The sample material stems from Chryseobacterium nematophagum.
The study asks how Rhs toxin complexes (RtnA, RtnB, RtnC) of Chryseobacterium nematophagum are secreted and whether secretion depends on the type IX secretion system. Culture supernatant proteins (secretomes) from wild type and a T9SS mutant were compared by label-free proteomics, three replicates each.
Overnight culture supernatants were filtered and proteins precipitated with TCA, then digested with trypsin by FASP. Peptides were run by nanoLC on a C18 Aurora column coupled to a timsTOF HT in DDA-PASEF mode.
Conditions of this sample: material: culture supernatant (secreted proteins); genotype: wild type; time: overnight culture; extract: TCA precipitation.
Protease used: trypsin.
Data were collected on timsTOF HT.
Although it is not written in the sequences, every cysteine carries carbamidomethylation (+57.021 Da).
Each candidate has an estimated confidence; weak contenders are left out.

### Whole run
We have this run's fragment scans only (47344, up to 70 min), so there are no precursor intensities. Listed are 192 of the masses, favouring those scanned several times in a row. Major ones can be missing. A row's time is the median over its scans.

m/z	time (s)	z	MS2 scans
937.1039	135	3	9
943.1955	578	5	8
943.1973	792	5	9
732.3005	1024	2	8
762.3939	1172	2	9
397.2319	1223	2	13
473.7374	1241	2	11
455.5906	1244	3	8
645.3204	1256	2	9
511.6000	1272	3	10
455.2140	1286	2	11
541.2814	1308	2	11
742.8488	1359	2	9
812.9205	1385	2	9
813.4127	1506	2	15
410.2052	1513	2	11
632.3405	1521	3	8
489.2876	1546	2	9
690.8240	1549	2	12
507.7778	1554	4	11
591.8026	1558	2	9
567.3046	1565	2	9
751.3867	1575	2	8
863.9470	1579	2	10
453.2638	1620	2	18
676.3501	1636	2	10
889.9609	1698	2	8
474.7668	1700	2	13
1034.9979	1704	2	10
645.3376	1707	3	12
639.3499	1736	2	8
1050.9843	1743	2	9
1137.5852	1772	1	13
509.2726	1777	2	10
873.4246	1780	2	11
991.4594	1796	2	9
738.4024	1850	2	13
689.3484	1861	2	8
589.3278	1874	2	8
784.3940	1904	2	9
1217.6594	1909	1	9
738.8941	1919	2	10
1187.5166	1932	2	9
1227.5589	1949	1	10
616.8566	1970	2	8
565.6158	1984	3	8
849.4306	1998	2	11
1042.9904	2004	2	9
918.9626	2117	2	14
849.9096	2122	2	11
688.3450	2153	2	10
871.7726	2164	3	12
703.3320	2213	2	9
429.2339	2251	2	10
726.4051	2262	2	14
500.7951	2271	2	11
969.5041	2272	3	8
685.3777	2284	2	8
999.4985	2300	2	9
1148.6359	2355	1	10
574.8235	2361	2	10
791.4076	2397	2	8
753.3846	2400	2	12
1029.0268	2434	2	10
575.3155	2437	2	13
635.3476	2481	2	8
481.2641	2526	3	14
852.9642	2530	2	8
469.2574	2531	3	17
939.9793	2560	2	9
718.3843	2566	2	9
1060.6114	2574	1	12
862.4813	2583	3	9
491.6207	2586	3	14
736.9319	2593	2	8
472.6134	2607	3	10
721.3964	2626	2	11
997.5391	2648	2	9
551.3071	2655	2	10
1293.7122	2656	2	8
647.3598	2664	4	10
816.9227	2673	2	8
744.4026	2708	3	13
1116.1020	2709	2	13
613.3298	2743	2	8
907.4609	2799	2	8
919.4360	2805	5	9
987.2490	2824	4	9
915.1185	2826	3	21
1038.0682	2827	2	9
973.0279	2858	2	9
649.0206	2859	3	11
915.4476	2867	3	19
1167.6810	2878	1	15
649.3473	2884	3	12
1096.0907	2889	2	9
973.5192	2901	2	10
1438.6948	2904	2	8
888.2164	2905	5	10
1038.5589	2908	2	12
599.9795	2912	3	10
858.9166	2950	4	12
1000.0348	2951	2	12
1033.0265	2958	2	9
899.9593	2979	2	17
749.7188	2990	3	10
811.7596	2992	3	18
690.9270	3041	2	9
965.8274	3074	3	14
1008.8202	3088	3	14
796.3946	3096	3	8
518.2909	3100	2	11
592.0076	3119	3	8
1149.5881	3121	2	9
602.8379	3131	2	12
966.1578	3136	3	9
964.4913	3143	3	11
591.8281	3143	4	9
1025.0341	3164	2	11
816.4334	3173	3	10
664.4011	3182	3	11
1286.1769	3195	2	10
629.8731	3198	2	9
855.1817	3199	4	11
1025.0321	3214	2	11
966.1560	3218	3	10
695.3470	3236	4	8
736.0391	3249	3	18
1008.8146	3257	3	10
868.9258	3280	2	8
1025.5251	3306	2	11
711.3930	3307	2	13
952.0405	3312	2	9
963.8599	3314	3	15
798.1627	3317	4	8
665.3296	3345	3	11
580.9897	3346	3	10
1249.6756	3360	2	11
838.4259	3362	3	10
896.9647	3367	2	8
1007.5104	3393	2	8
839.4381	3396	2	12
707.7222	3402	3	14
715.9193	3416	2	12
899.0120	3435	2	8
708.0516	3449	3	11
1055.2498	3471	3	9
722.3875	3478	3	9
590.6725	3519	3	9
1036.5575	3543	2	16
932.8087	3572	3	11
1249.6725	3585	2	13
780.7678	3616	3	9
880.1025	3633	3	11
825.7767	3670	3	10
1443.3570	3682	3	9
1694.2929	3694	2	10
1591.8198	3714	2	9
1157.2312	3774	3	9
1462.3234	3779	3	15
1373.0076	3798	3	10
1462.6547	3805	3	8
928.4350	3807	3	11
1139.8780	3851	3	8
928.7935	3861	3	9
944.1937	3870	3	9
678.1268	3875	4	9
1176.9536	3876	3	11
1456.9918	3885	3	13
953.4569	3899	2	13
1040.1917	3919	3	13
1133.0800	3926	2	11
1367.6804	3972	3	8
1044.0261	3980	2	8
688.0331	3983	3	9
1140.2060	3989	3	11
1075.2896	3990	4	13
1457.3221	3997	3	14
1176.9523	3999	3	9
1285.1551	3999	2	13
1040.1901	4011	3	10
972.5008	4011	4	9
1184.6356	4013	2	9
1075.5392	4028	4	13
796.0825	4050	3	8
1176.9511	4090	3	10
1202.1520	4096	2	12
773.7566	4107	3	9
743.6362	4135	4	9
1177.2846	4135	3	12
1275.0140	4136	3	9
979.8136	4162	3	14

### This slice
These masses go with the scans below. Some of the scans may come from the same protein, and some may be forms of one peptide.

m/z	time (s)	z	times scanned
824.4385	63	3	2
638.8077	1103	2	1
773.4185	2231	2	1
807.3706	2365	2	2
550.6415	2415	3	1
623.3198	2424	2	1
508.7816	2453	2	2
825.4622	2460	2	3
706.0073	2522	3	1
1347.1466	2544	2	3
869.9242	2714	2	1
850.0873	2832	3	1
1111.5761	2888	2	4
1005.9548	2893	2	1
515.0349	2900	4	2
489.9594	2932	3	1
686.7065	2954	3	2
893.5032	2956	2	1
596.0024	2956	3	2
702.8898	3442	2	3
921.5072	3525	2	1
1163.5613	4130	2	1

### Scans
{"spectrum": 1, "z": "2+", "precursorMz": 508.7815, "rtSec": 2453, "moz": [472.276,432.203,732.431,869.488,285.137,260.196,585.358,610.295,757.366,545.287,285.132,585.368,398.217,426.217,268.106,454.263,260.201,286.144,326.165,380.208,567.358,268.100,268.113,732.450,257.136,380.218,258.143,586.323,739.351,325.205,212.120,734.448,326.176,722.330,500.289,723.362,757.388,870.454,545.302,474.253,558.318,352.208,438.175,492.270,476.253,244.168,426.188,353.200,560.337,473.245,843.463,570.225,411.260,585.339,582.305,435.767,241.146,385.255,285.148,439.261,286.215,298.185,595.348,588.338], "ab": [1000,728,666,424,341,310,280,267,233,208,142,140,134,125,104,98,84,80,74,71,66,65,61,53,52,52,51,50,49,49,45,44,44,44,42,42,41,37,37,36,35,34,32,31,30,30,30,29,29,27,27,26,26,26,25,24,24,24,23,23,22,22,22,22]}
Candidate sequences:
1. FHFLPDLK: high, 99%
From: SusC/RagA family TonB-linked outer membrane protein (D1631_09325, A0A3M7TF19)
Peak assignments: y_2 at 260.196, y_4 at 472.276, y_5 at 585.358, y_6 at 732.431, y_7 at 869.488, b_2 at 285.137, b_3 at 432.203, b_4 at 545.287, b_6 at 757.366, b_7 at 870.454, y_4-H2O at 454.263, b_6-H2O at 739.351, a_2 at 257.136, int HFL at 398.217

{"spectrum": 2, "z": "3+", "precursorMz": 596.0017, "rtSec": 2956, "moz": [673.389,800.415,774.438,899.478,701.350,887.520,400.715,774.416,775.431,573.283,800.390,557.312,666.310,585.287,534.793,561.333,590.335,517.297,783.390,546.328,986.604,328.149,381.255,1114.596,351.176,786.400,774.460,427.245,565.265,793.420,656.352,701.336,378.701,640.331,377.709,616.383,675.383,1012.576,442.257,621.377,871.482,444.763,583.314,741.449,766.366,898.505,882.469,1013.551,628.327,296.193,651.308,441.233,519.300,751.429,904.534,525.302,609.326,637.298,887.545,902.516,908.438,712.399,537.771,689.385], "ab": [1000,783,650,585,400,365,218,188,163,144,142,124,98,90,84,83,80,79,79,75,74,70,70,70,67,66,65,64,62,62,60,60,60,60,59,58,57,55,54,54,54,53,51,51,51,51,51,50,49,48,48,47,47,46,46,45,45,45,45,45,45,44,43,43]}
Candidate sequences:
1. SKDIEQVVITGVADIAK: fairly high, 90%
From: TonB-dependent receptor (D1632_03275, A0A3M7LE47)
Peak assignments: y_5 at 517.297, y_7 at 673.389, y_8 at 774.438, y_9 at 887.520, y_10 at 986.604, b_5 at 573.283, b_6 at 701.350, b_6 2+ at 351.176, b_7 at 800.415, b_7 2+ at 400.715, b_8 at 899.478, b_9 at 1012.576, b_10 2+ at 557.312, y_7-NH3 at 656.352, b_7-NH3 at 783.390, b_8-NH3 at 882.469, b_8-H2O 2+ at 441.233, prec-NH3 3+ at 590.335

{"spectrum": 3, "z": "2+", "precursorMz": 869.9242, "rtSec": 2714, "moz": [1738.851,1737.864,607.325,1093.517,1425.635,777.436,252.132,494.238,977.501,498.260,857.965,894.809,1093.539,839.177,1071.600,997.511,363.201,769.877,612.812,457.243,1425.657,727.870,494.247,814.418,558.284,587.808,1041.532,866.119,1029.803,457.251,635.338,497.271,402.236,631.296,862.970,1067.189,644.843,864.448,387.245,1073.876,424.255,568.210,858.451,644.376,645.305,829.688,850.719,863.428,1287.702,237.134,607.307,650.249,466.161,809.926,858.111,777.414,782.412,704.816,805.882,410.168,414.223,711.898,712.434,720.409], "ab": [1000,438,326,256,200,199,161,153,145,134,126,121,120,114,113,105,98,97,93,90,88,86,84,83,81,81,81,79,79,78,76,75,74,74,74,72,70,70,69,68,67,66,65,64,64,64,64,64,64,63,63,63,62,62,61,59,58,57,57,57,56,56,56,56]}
Candidate sequences:
1. LSLSNMDNSGLLMTSR: high, 99%
From: SusC/RagA family TonB-linked outer membrane protein (D1631_09325, A0A3M7TF19)
Peak assignments: y_3 at 363.201, y_4 at 494.238, y_5 at 607.325, y_6 at 720.409, y_7 at 777.436, y_8 at 864.448, y_10 at 1093.539, y_13 at 1425.635, y_14 2+ at 769.877, y_13-NH3 2+ at 704.816, b_5-H2O at 497.271, b_5-NH3 at 498.260, prec at 1738.851

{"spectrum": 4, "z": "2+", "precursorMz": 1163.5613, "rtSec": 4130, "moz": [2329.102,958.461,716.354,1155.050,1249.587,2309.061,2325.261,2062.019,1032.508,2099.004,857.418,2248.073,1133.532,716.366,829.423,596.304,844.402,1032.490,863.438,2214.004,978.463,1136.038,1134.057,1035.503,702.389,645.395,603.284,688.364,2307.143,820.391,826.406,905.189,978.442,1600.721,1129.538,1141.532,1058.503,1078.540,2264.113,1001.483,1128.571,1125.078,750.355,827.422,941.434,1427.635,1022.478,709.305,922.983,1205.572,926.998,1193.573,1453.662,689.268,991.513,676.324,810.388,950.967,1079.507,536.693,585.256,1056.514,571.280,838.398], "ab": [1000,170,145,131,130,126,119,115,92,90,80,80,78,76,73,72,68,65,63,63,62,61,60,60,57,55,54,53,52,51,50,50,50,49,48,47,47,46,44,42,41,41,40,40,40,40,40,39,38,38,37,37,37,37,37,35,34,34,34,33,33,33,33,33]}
Candidate sequences:
1. LPDYNLFDVGANYTFTFSNK: fairly high, 90%
From: TonB-dependent receptor (D1632_03275, A0A3M7LE47)
Peak assignments: y_5 at 596.304, y_11 at 1249.587, y_18 2+ at 1058.503, b_5 at 603.284, b_6 at 716.366, b_7 at 863.438, b_8 at 978.463, b_11 at 1205.572, y_7-H2O at 826.406, b_5-H2O at 585.256, prec-NH3 2+ at 1155.050

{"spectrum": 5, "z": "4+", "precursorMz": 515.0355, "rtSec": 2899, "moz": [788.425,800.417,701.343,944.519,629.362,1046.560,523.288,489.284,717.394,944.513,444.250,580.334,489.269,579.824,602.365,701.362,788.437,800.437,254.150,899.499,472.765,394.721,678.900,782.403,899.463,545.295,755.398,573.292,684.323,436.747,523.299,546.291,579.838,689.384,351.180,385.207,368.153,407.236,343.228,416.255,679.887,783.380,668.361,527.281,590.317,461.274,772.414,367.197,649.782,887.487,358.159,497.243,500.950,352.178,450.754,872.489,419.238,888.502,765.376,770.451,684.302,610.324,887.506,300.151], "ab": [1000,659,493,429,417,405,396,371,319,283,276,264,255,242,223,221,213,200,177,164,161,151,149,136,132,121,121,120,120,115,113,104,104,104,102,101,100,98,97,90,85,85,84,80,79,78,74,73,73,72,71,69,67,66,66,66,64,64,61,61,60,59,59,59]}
Relative to scan 2, the neutral mass is about 271.13 Da heavier. Recurring here: scan 2's b_5, b_6, b_6 2+ and b_7. Moved by the same mass: scan 2's y_5 to 788.425 (y_7 here), y_7 to 944.513 (y_9 here).
Candidate sequences:
1. SKDIEQVVITGVADIAKDR: high, 99%
From: TonB-dependent receptor (D1632_03275, A0A3M7LE47)
Peak assignments: y_4 at 489.284, y_5 at 602.365, y_6 at 717.394, y_7 at 788.425, y_7 2+ at 394.721, y_8 at 887.487, y_9 at 944.513, y_9 2+ at 472.765, y_10 2+ at 523.288, y_11 2+ at 579.824, y_12 2+ at 629.362, y_13 2+ at 678.900, b_4 at 444.250, b_5 at 573.292, b_6 at 701.343, b_6 2+ at 351.180, b_7 at 800.417, b_8 at 899.499, b_6-NH3 at 684.323, b_7-H2O at 782.403, b_7-NH3 at 783.380, a_4 at 416.255, a_5 at 545.295

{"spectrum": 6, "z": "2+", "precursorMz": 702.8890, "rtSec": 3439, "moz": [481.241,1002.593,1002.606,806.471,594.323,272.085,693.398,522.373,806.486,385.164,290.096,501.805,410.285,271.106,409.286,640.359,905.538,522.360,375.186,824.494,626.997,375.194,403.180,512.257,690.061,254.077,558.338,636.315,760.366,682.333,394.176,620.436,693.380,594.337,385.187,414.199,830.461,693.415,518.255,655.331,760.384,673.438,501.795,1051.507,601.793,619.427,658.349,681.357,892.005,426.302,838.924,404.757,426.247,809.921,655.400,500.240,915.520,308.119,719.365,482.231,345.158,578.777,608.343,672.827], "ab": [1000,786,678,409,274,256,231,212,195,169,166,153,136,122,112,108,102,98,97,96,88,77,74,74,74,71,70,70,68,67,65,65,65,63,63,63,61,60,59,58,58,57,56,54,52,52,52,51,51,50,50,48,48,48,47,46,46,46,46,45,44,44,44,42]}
Candidate sequences:
1. DSSIPVLVIPIHD: high, 99%
From: Universal stress protein (D1631_06510, A0A3M7L8Y3)
Peak assignments: y_2 at 271.106, y_4 at 481.241, y_5 at 594.323, y_6 at 693.398, y_7 at 806.471, y_8 at 905.538, y_9 at 1002.593, y_9 2+ at 501.805, y_10 2+ at 558.338, b_3 at 290.096, b_4 at 403.180, b_5 at 500.240, b_3-H2O at 272.085, b_4-H2O at 385.164, b_5-H2O at 482.231, a_4 at 375.186, int PVLVI at 522.360

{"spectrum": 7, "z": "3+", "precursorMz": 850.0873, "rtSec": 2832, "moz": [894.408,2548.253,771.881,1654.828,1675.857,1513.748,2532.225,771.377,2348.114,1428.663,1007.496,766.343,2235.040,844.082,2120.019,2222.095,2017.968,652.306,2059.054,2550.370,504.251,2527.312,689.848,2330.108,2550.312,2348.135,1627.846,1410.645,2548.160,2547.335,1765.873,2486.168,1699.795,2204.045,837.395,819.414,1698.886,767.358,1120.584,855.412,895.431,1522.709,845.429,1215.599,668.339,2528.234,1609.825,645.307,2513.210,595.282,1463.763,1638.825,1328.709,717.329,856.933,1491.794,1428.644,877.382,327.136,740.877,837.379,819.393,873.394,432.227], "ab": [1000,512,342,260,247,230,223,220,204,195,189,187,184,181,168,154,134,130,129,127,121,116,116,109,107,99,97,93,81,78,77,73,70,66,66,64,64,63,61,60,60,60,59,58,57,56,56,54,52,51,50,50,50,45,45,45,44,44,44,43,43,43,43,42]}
Candidate sequences:
1. YYYGYHPGVLTNLLGANGYQER: high, 99%
From: TonB-dependent receptor (D1632_03275, A0A3M7LE47)
Peak assignments: y_3 at 432.227, y_4 at 595.282, y_5 at 652.306, y_6 at 766.343, y_7 at 837.379, y_8 at 894.408, y_9 at 1007.496, y_9 2+ at 504.251, y_10 at 1120.584, y_12 2+ at 668.339, y_19 at 2059.054, y_20 at 2222.095, b_2 at 327.136, b_12 at 1428.663, b_13 2+ at 771.377, b_14 at 1654.828, y_8-NH3 at 877.382, b_12-H2O at 1410.645, b_14-NH3 2+ at 819.393, b_16-NH3 at 1765.873, prec-H2O 3+ at 844.082, b_13 2+ isotope at 771.881

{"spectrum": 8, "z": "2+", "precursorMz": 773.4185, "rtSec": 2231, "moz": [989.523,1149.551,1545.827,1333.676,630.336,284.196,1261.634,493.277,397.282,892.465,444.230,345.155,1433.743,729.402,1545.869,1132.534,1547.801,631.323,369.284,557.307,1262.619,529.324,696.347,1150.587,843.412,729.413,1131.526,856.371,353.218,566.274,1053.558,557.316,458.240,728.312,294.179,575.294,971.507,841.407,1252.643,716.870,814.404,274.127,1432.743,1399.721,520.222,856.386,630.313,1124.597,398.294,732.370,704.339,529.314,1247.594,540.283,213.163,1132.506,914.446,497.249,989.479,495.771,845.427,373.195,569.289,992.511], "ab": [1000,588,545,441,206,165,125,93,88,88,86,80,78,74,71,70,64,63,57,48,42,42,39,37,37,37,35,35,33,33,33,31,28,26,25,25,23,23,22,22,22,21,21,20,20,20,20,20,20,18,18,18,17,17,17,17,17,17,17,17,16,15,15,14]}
Candidate sequences:
1. IVALCPYVHAQFK: high, 99%
From: N-acetyltransferase (D1632_08370, A0A3M7LC34)
Peak assignments: y_2 at 294.179, y_4 at 493.277, y_5 at 630.336, y_6 at 729.402, y_7 at 892.465, y_8 at 989.523, y_9 at 1149.551, y_10 at 1262.619, y_11 at 1333.676, y_12 at 1432.743, y_12 2+ at 716.870, b_2 at 213.163, b_3 at 284.196, b_4 at 397.282, b_5 at 557.316, b_9 at 1053.558, b_10 at 1124.597, b_11 at 1252.643, b_12 at 1399.721, y_9-NH3 at 1132.534, a_4 at 369.284, a_5 at 529.314, prec at 1545.827, int VALC at 444.230, int PYVH at 497.249, int CPYV at 520.222, int PYVHAQ at 696.347

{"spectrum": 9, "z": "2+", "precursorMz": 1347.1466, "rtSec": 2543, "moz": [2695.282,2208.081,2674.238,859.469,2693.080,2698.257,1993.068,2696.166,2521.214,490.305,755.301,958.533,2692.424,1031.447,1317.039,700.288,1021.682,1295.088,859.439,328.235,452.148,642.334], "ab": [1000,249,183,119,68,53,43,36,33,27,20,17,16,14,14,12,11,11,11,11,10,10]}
Candidate sequences:
1. GDANQPN[Deamidated]GYIATSTQDTVPSANPFVK: fairly high, 85%
2. something else: very low, 15%
From: TonB-dependent receptor (D1632_03275, A0A3M7LE47)
Peak assignments: y_4 at 490.305, y_8 at 859.469, y_9 at 958.533, y_21 at 2208.081, y_24 at 2521.214, b_8 at 755.301, b_10 at 1031.447

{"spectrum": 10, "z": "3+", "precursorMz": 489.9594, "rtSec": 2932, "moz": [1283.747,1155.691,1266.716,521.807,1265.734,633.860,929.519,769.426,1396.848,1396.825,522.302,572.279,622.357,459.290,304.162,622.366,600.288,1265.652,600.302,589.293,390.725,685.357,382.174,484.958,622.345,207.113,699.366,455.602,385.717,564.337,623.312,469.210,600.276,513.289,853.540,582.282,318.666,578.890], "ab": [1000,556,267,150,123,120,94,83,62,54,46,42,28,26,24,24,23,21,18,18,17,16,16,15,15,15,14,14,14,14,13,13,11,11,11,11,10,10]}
Candidate sequences:
1. ALQLLNLLREER: high, 99%
From: RagB/SusD family nutrient uptake outer membrane protein (D1632_07405, A0A3M7LB72)
Peak assignments: y_2 at 304.162, y_7 at 929.519, y_8 2+ at 521.807, y_9 at 1155.691, y_10 at 1283.747, y_11 at 1396.825, y_4-NH3 at 572.279, y_5-NH3 at 685.357, y_8-NH3 2+ at 513.289, y_10-H2O at 1265.734, y_10-NH3 at 1266.716, y_10-NH3 2+ at 633.860
Another precursor seems to contribute: VSAIDNVFYAIQK (3+, m/z 489.93): b_6 at 600.302, y_5 at 622.357, b_7 at 699.366, y_6 at 769.426

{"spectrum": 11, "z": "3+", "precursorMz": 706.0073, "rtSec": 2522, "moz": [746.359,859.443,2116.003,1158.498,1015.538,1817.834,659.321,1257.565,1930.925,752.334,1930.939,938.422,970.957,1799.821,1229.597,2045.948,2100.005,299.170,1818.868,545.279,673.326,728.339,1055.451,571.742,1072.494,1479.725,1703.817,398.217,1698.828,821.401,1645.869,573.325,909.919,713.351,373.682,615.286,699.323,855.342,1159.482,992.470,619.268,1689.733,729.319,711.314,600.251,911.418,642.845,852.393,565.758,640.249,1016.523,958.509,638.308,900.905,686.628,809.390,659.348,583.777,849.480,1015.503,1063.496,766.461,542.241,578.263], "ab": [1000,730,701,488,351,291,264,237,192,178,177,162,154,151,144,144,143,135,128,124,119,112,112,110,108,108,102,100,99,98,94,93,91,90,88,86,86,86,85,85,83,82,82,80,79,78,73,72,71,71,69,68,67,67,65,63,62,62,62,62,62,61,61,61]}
Candidate sequences:
1. ANINSHDWYGVLSNFNHK: high, 99%
From: TonB-dependent receptor (D1632_03275, A0A3M7LE47)
Peak assignments: y_3 at 398.217, y_4 at 545.279, y_5 at 659.321, y_6 at 746.359, y_6 2+ at 373.682, y_7 at 859.443, y_8 at 958.509, y_9 at 1015.538, y_12 at 1479.725, y_14 at 1703.817, y_14 2+ at 852.393, y_15 at 1817.834, y_16 at 1930.925, b_3 at 299.170, b_7 at 752.334, b_8 at 938.422, b_10 at 1158.498, b_11 at 1257.565, y_6-H2O at 728.339, y_6-NH3 at 729.319, y_15-H2O at 1799.821, y_15-NH3 2+ at 900.905, b_9-H2O 2+ at 542.241, prec at 2116.003

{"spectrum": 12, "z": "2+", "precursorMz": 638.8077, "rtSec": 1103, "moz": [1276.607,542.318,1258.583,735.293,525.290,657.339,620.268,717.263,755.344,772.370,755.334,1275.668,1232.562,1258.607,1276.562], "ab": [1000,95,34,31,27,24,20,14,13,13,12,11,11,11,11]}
Candidate sequences:
1. YGNGIDDPNRR: fairly high, 90%
From: TonB-dependent receptor (D1632_03275, A0A3M7LE47)
Peak assignments: y_4 at 542.318, y_5 at 657.339, y_6 at 772.370, b_6 at 620.268, b_7 at 735.293, y_4-NH3 at 525.290, y_6-NH3 at 755.344, prec at 1276.607

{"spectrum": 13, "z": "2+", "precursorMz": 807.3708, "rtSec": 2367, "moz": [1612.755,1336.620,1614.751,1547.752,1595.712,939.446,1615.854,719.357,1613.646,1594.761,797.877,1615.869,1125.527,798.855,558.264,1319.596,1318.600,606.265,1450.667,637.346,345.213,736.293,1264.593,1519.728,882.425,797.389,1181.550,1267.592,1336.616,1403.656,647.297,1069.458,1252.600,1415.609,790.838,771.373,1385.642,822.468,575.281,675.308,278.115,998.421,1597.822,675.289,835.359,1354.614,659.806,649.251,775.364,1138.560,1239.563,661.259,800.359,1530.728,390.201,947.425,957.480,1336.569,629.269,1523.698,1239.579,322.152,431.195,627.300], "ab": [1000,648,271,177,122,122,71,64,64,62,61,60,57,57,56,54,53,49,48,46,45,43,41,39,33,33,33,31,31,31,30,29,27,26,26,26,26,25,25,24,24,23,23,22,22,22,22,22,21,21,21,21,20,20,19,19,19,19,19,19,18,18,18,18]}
Candidate sequences:
1. YNPNWGYLTDADGK: high, 99%
From: TonB-dependent receptor (D1632_03275, A0A3M7LE47)
Peak assignments: y_4 at 390.201, y_7 at 719.357, y_8 at 882.425, y_9 at 939.446, y_10 at 1125.527, y_11 at 1239.563, y_12 at 1336.616, y_13 at 1450.667, b_2 at 278.115, b_5 at 675.289, y_12-H2O at 1318.600, y_12-NH3 at 1319.596, y_12-H2O 2+ at 659.806, a_5 at 647.297, prec-NH3 2+ at 798.855

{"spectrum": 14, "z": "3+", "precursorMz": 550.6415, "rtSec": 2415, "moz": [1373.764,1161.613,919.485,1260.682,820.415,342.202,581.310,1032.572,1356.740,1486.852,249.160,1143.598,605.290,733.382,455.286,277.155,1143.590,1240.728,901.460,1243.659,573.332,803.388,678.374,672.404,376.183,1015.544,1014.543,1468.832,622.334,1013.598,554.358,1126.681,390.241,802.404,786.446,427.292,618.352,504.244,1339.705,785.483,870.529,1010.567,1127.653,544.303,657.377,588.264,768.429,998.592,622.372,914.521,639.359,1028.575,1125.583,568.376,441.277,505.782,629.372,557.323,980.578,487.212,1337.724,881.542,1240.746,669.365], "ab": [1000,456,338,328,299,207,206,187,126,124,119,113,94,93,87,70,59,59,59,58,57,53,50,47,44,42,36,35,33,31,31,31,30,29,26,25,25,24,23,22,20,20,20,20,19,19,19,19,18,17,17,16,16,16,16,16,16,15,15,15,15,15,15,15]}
Candidate sequences: no reliable match

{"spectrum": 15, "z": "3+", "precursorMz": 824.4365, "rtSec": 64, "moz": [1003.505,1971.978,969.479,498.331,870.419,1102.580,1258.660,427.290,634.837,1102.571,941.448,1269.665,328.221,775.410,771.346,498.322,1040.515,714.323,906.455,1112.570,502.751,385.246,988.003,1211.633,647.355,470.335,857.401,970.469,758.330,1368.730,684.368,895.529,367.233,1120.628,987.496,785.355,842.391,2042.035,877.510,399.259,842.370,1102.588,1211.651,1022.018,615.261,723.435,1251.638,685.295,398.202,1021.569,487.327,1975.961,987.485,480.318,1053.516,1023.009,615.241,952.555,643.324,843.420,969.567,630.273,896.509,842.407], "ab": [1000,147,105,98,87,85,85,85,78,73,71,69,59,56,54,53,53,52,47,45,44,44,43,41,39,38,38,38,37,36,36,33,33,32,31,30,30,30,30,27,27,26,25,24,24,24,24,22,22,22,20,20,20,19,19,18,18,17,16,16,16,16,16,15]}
Candidate sequences: not identified
A peptide near this m/z would explain some peaks: TLIVAPQTAGCVGVVPMQCLQVK (3+, m/z 823.77): b_3 at 328.221, b_4 at 427.290, y_4 at 487.327, b_5 at 498.331, y_5 at 647.355, b_7 at 723.435, y_6 at 775.410, b_9 at 895.529, y_7 at 906.455, y_8 at 1003.505, y_9 at 1102.571, b_11 at 1112.570, b_12 at 1211.651, y_11 at 1258.660, y_18 at 1971.978

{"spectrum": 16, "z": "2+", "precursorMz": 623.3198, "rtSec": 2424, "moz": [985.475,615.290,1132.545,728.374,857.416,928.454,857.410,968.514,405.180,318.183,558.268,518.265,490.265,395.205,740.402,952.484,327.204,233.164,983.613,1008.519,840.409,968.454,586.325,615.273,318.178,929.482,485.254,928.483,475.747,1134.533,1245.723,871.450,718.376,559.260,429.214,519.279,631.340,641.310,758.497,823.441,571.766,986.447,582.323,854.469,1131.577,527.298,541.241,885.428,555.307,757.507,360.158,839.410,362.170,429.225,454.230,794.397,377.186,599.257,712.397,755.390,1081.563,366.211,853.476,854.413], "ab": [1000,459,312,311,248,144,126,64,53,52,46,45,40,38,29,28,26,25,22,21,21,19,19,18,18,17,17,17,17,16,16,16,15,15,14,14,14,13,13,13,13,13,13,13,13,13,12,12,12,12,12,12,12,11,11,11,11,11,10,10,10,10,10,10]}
Candidate sequences:
1. IFGAELGYGYR: high, 99%
From: TonB-dependent receptor (D1632_03275, A0A3M7LE47)
Peak assignments: y_3 at 395.205, y_4 at 558.268, y_5 at 615.290, y_6 at 728.374, y_7 at 857.416, y_7 2+ at 429.214, y_8 at 928.454, y_9 at 985.475, y_10 at 1132.545, b_3 at 318.183, b_5 at 518.265, y_4-NH3 at 541.241, y_7-H2O at 839.410, y_9-NH3 at 968.454, a_2 at 233.164, a_5 at 490.265, int FGAE at 405.180

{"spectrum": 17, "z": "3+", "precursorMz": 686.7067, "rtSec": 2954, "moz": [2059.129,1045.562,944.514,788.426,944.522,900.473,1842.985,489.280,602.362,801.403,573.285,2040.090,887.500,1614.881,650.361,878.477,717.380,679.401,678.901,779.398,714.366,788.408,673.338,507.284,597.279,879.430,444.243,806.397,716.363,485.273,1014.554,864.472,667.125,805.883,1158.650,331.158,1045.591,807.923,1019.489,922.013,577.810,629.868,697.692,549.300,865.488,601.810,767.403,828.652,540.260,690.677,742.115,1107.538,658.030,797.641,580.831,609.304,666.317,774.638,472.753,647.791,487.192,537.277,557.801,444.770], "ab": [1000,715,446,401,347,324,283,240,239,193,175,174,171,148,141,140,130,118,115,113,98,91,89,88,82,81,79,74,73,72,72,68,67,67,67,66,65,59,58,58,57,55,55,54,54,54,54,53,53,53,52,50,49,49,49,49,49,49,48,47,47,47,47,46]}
Compared with scan 5, the neutral mass is about 0.99 Da heavier. Recurring here: that scan's y_4, y_5, y_6, y_7, y_8, y_9, y_9 2+ and y_13 2+. Moved by the same mass: scan 5's b_7 to 801.403, b_8 to 900.473.
Candidate sequences:
1. SKDIEQ[Deamidated]VVITGVADIAKDR: high, 98%
From: TonB-dependent receptor (D1632_03275, A0A3M7LE47)
Peak assignments: y_4 at 489.280, y_5 at 602.362, y_6 at 717.380, y_7 at 788.426, y_8 at 887.500, y_9 at 944.514, y_9 2+ at 472.753, y_10 at 1045.562, y_11 at 1158.650, y_13 2+ at 678.901, y_15 at 1614.881, y_15 2+ at 807.923, y_16 2+ at 864.472, y_17 at 1842.985, b_3 at 331.158, b_4 at 444.243, b_5 at 573.285, b_7 at 801.403, b_8 at 900.473, b_9 2+ at 507.284, b_10 2+ at 557.801, b_10-NH3 2+ at 549.300, b_11-NH3 2+ at 577.810, y_13 2+ isotope at 679.401

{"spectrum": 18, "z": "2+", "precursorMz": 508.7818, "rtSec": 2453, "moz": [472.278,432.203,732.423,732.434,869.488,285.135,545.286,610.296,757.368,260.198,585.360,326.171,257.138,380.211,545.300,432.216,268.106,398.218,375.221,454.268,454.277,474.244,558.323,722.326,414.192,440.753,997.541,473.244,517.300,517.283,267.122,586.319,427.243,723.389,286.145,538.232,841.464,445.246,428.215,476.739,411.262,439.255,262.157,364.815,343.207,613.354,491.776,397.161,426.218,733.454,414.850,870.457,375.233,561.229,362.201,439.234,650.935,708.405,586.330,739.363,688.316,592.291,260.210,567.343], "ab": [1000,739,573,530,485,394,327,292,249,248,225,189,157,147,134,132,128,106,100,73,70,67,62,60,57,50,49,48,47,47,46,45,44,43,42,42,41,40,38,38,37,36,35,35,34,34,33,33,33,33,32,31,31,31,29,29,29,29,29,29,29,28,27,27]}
The same precursor as scan 1 and at about the same time. Shared peaks include that scan's b_4, b_6, b_7, y_2, y_4, y_5, y_6 and y_7.
Candidate sequences:
1. FHFLPDLK: high, 99%
From: SusC/RagA family TonB-linked outer membrane protein (D1631_09325, A0A3M7TF19)
Peak assignments: y_2 at 260.198, y_3 at 375.221, y_4 at 472.278, y_5 at 585.360, y_6 at 732.434, y_7 at 869.488, b_2 at 285.135, b_3 at 432.203, b_4 at 545.286, b_6 at 757.368, b_7 at 870.457, y_4-H2O at 454.268, y_5-H2O at 567.343, b_2-H2O at 267.122, b_3-H2O at 414.192, b_6-H2O at 739.363, a_2 at 257.138, int LPD at 326.171, int HFL at 398.218, int LPDL at 439.255

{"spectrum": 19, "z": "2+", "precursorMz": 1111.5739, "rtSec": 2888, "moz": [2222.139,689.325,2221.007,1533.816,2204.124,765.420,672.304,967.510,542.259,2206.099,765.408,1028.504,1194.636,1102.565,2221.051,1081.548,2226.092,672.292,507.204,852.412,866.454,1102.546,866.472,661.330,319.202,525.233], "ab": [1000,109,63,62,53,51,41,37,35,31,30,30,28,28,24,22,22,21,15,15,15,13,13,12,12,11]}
Candidate sequences:
1. LGNQEFPEILNTTPSVYATK: fairly high, 90%
From: TonB-dependent receptor (D1632_03275, A0A3M7LE47)
Peak assignments: y_3 at 319.202, y_7 at 765.420, y_8 at 866.454, y_9 at 967.510, y_10 at 1081.548, y_11 at 1194.636, y_14 at 1533.816, b_5 at 542.259, b_6 at 689.325, b_9 at 1028.504, b_5-NH3 at 525.233, b_6-NH3 at 672.304, a_6 at 661.330, prec-H2O 2+ at 1102.565, prec at 2222.139

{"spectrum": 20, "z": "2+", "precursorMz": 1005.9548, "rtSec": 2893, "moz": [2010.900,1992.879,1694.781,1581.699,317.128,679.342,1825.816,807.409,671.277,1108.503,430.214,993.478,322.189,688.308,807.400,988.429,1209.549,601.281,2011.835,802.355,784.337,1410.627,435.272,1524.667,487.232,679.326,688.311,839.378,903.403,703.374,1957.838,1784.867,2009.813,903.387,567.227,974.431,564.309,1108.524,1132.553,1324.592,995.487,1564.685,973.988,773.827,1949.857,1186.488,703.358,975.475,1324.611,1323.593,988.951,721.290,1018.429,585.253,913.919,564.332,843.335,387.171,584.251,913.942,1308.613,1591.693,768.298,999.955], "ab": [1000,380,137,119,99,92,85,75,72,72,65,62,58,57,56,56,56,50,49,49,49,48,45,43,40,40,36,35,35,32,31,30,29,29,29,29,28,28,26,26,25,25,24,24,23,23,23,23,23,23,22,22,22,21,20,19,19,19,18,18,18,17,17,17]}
Candidate sequences:
1. ANMLGNSNTDWQDEIFR: high, 99%
From: SusC/RagA family TonB-linked outer membrane protein (D1631_09325, A0A3M7TF19)
Peak assignments: y_2 at 322.189, y_3 at 435.272, y_4 at 564.309, y_5 at 679.342, y_6 at 807.400, y_7 at 993.478, y_8 at 1108.503, y_9 at 1209.549, y_10 at 1323.593, y_11 at 1410.627, y_12 at 1524.667, y_13 at 1581.699, y_14 at 1694.781, y_15 at 1825.816, b_3 at 317.128, b_4 at 430.214, b_5 at 487.232, b_6 at 601.281, b_7 at 688.308, b_8 at 802.355, b_9 at 903.403, b_10 at 1018.429, y_7-H2O at 975.475, y_13-NH3 at 1564.685, y_14-NH3 2+ at 839.378, b_6-NH3 at 584.251, b_7-NH3 at 671.277, b_8-H2O at 784.337, b_11-H2O at 1186.488, prec at 2010.900, y_10 isotope at 1324.592

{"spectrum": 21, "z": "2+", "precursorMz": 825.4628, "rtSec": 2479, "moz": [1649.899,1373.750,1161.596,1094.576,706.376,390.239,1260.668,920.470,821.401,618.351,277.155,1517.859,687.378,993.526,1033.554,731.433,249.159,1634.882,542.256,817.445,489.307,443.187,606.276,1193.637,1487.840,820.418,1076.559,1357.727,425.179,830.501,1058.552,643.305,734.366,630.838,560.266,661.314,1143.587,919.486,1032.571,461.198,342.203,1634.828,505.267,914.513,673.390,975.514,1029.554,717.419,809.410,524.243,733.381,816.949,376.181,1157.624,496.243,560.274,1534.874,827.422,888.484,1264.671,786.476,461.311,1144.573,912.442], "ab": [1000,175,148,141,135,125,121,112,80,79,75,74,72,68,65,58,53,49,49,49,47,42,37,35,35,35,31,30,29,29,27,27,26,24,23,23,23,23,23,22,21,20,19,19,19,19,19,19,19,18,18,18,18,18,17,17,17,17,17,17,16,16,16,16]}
Candidate sequences: none found

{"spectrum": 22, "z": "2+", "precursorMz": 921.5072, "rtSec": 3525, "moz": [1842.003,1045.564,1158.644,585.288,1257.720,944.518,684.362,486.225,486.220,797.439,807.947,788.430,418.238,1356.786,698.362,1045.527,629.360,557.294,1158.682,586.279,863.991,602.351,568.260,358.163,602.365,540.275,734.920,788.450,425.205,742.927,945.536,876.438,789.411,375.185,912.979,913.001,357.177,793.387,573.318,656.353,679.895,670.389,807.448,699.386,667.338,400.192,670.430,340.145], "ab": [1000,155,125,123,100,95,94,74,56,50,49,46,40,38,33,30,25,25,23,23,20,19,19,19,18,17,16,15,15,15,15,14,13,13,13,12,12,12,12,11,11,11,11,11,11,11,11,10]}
Relative to scan 5, the neutral mass is about 215.11 Da lighter. The peaks in common include scan 5's y_5, y_7, y_9 and y_12 2+. Shifted by that mass: scan 5's b_6 to 486.220 (b_4 here).
Candidate sequences:
1. DIEQVVITGVADIAKDR: high, 99%
From: TonB-dependent receptor (D1632_03275, A0A3M7LE47)
Peak assignments: y_3 at 418.238, y_5 at 602.365, y_7 at 788.430, y_9 at 944.518, y_10 at 1045.564, y_11 at 1158.644, y_12 at 1257.720, y_12 2+ at 629.360, y_13 at 1356.786, y_14 2+ at 742.927, y_15 2+ at 807.448, y_16 2+ at 863.991, b_3 at 358.163, b_4 at 486.220, b_5 at 585.288, b_6 at 684.362, b_7 at 797.439, y_6-H2O at 699.386, y_13-NH3 2+ at 670.389, b_5-NH3 at 568.260, b_6-NH3 at 667.338, a_5 at 557.294, prec at 1842.003, int EQV at 357.177

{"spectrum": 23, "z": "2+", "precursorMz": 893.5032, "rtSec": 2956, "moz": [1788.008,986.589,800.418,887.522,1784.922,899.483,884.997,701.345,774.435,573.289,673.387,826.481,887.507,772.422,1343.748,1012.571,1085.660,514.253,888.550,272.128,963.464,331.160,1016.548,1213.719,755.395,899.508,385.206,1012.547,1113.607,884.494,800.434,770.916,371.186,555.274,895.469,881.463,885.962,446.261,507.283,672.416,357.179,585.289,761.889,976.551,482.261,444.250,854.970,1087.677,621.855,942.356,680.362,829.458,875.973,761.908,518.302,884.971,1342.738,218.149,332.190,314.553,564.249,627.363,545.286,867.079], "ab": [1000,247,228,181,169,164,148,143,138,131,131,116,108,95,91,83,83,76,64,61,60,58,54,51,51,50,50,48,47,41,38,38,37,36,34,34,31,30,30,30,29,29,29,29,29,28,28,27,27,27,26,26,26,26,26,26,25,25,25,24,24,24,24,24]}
Same neutral mass as scan 2, in a different charge state and at about the same time. The peaks in common include that scan's b_6, b_7, b_8, b_9, y_7, y_8, y_9 and y_10.
Candidate sequences:
1. SKDIEQVVITGVADIAK: high, 99%
From: TonB-dependent receptor (D1632_03275, A0A3M7LE47)
Peak assignments: y_2 at 218.149, y_4 at 446.261, y_7 at 673.387, y_8 at 774.435, y_9 at 887.522, y_10 at 986.589, y_11 at 1085.660, y_12 at 1213.719, b_3 at 331.160, b_4 at 444.250, b_5 at 573.289, b_6 at 701.345, b_7 at 800.418, b_8 at 899.483, b_9 at 1012.571, b_10 at 1113.607, b_5-H2O at 555.274, b_8-H2O at 881.463, a_7 at 772.422, prec-H2O 2+ at 884.494, prec-NH3 2+ at 884.997, int EQV at 357.179

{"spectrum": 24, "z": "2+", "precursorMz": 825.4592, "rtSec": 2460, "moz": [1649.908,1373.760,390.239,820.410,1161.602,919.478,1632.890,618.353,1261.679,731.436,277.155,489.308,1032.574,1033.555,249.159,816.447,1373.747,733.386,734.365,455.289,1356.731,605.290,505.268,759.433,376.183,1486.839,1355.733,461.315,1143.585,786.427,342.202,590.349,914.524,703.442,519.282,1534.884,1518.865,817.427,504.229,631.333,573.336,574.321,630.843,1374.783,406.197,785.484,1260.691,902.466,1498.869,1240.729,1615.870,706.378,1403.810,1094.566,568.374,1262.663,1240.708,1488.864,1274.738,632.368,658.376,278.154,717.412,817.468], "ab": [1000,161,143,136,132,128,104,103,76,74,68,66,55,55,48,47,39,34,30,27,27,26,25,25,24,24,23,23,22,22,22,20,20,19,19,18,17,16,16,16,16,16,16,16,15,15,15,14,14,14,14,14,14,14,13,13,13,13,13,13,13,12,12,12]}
Candidate sequences: unidentified

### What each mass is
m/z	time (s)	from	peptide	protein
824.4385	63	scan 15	unassigned	-
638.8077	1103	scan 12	YGNGIDDPNRR	TonB-dependent receptor (A0A3M7LE47)
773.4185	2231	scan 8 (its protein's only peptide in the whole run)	IVALCPYVHAQFK	N-acetyltransferase (A0A3M7LC34) (rests on one peptide)
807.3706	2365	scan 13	YNPNWGYLTDADGK	TonB-dependent receptor (A0A3M7LE47)
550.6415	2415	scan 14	unassigned	-
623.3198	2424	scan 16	IFGAELGYGYR	TonB-dependent receptor (A0A3M7LE47)
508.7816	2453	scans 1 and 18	FHFLPDLK	SusC/RagA family TonB-linked outer membrane protein (A0A3M7TF19)
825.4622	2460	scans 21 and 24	unassigned	-
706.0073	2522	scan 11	ANINSHDWYGVLSNFNHK	TonB-dependent receptor (A0A3M7LE47)
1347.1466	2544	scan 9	GDANQPN[Deamidated]GYIATSTQDTVPSANPFVK	TonB-dependent receptor (A0A3M7LE47)
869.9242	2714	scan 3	LSLSNMDNSGLLMTSR	SusC/RagA family TonB-linked outer membrane protein (A0A3M7TF19)
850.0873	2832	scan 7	YYYGYHPGVLTNLLGANGYQER	TonB-dependent receptor (A0A3M7LE47)
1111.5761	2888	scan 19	LGNQEFPEILNTTPSVYATK	TonB-dependent receptor (A0A3M7LE47)
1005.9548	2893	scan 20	ANMLGNSNTDWQDEIFR	SusC/RagA family TonB-linked outer membrane protein (A0A3M7TF19)
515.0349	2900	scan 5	SKDIEQVVITGVADIAKDR	TonB-dependent receptor (A0A3M7LE47)
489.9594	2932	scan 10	ALQLLNLLREER	RagB/SusD family nutrient uptake outer membrane protein (A0A3M7LB72)
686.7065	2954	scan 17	SKDIEQ[Deamidated]VVITGVADIAKDR	TonB-dependent receptor (A0A3M7LE47)
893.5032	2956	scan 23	SKDIEQVVITGVADIAK	TonB-dependent receptor (A0A3M7LE47)
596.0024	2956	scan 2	SKDIEQVVITGVADIAK	TonB-dependent receptor (A0A3M7LE47)
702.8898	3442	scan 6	DSSIPVLVIPIHD	Universal stress protein (A0A3M7L8Y3)
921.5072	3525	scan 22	DIEQVVITGVADIAKDR	TonB-dependent receptor (A0A3M7LE47)
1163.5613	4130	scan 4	LPDYNLFDVGANYTFTFSNK	TonB-dependent receptor (A0A3M7LE47)

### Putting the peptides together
- Scans 1, 3, 18 and 20: 3 peptides of SusC/RagA family TonB-linked outer membrane protein (D1631_09325, A0A3M7TF19). These scans cover residues 186-202, 225-240 and 345-352 of its 886 residues.
- Scans 2, 4, 5, 7, 9, 11, 12, 13, 16, 17, 19, 22 and 23: 11 peptides of TonB-dependent receptor (D1632_03275, A0A3M7LE47). These scans cover residues 34-52, 70-89, 265-289, 397-414, 429-476, 606-616 and 788-807 of its 867 residues.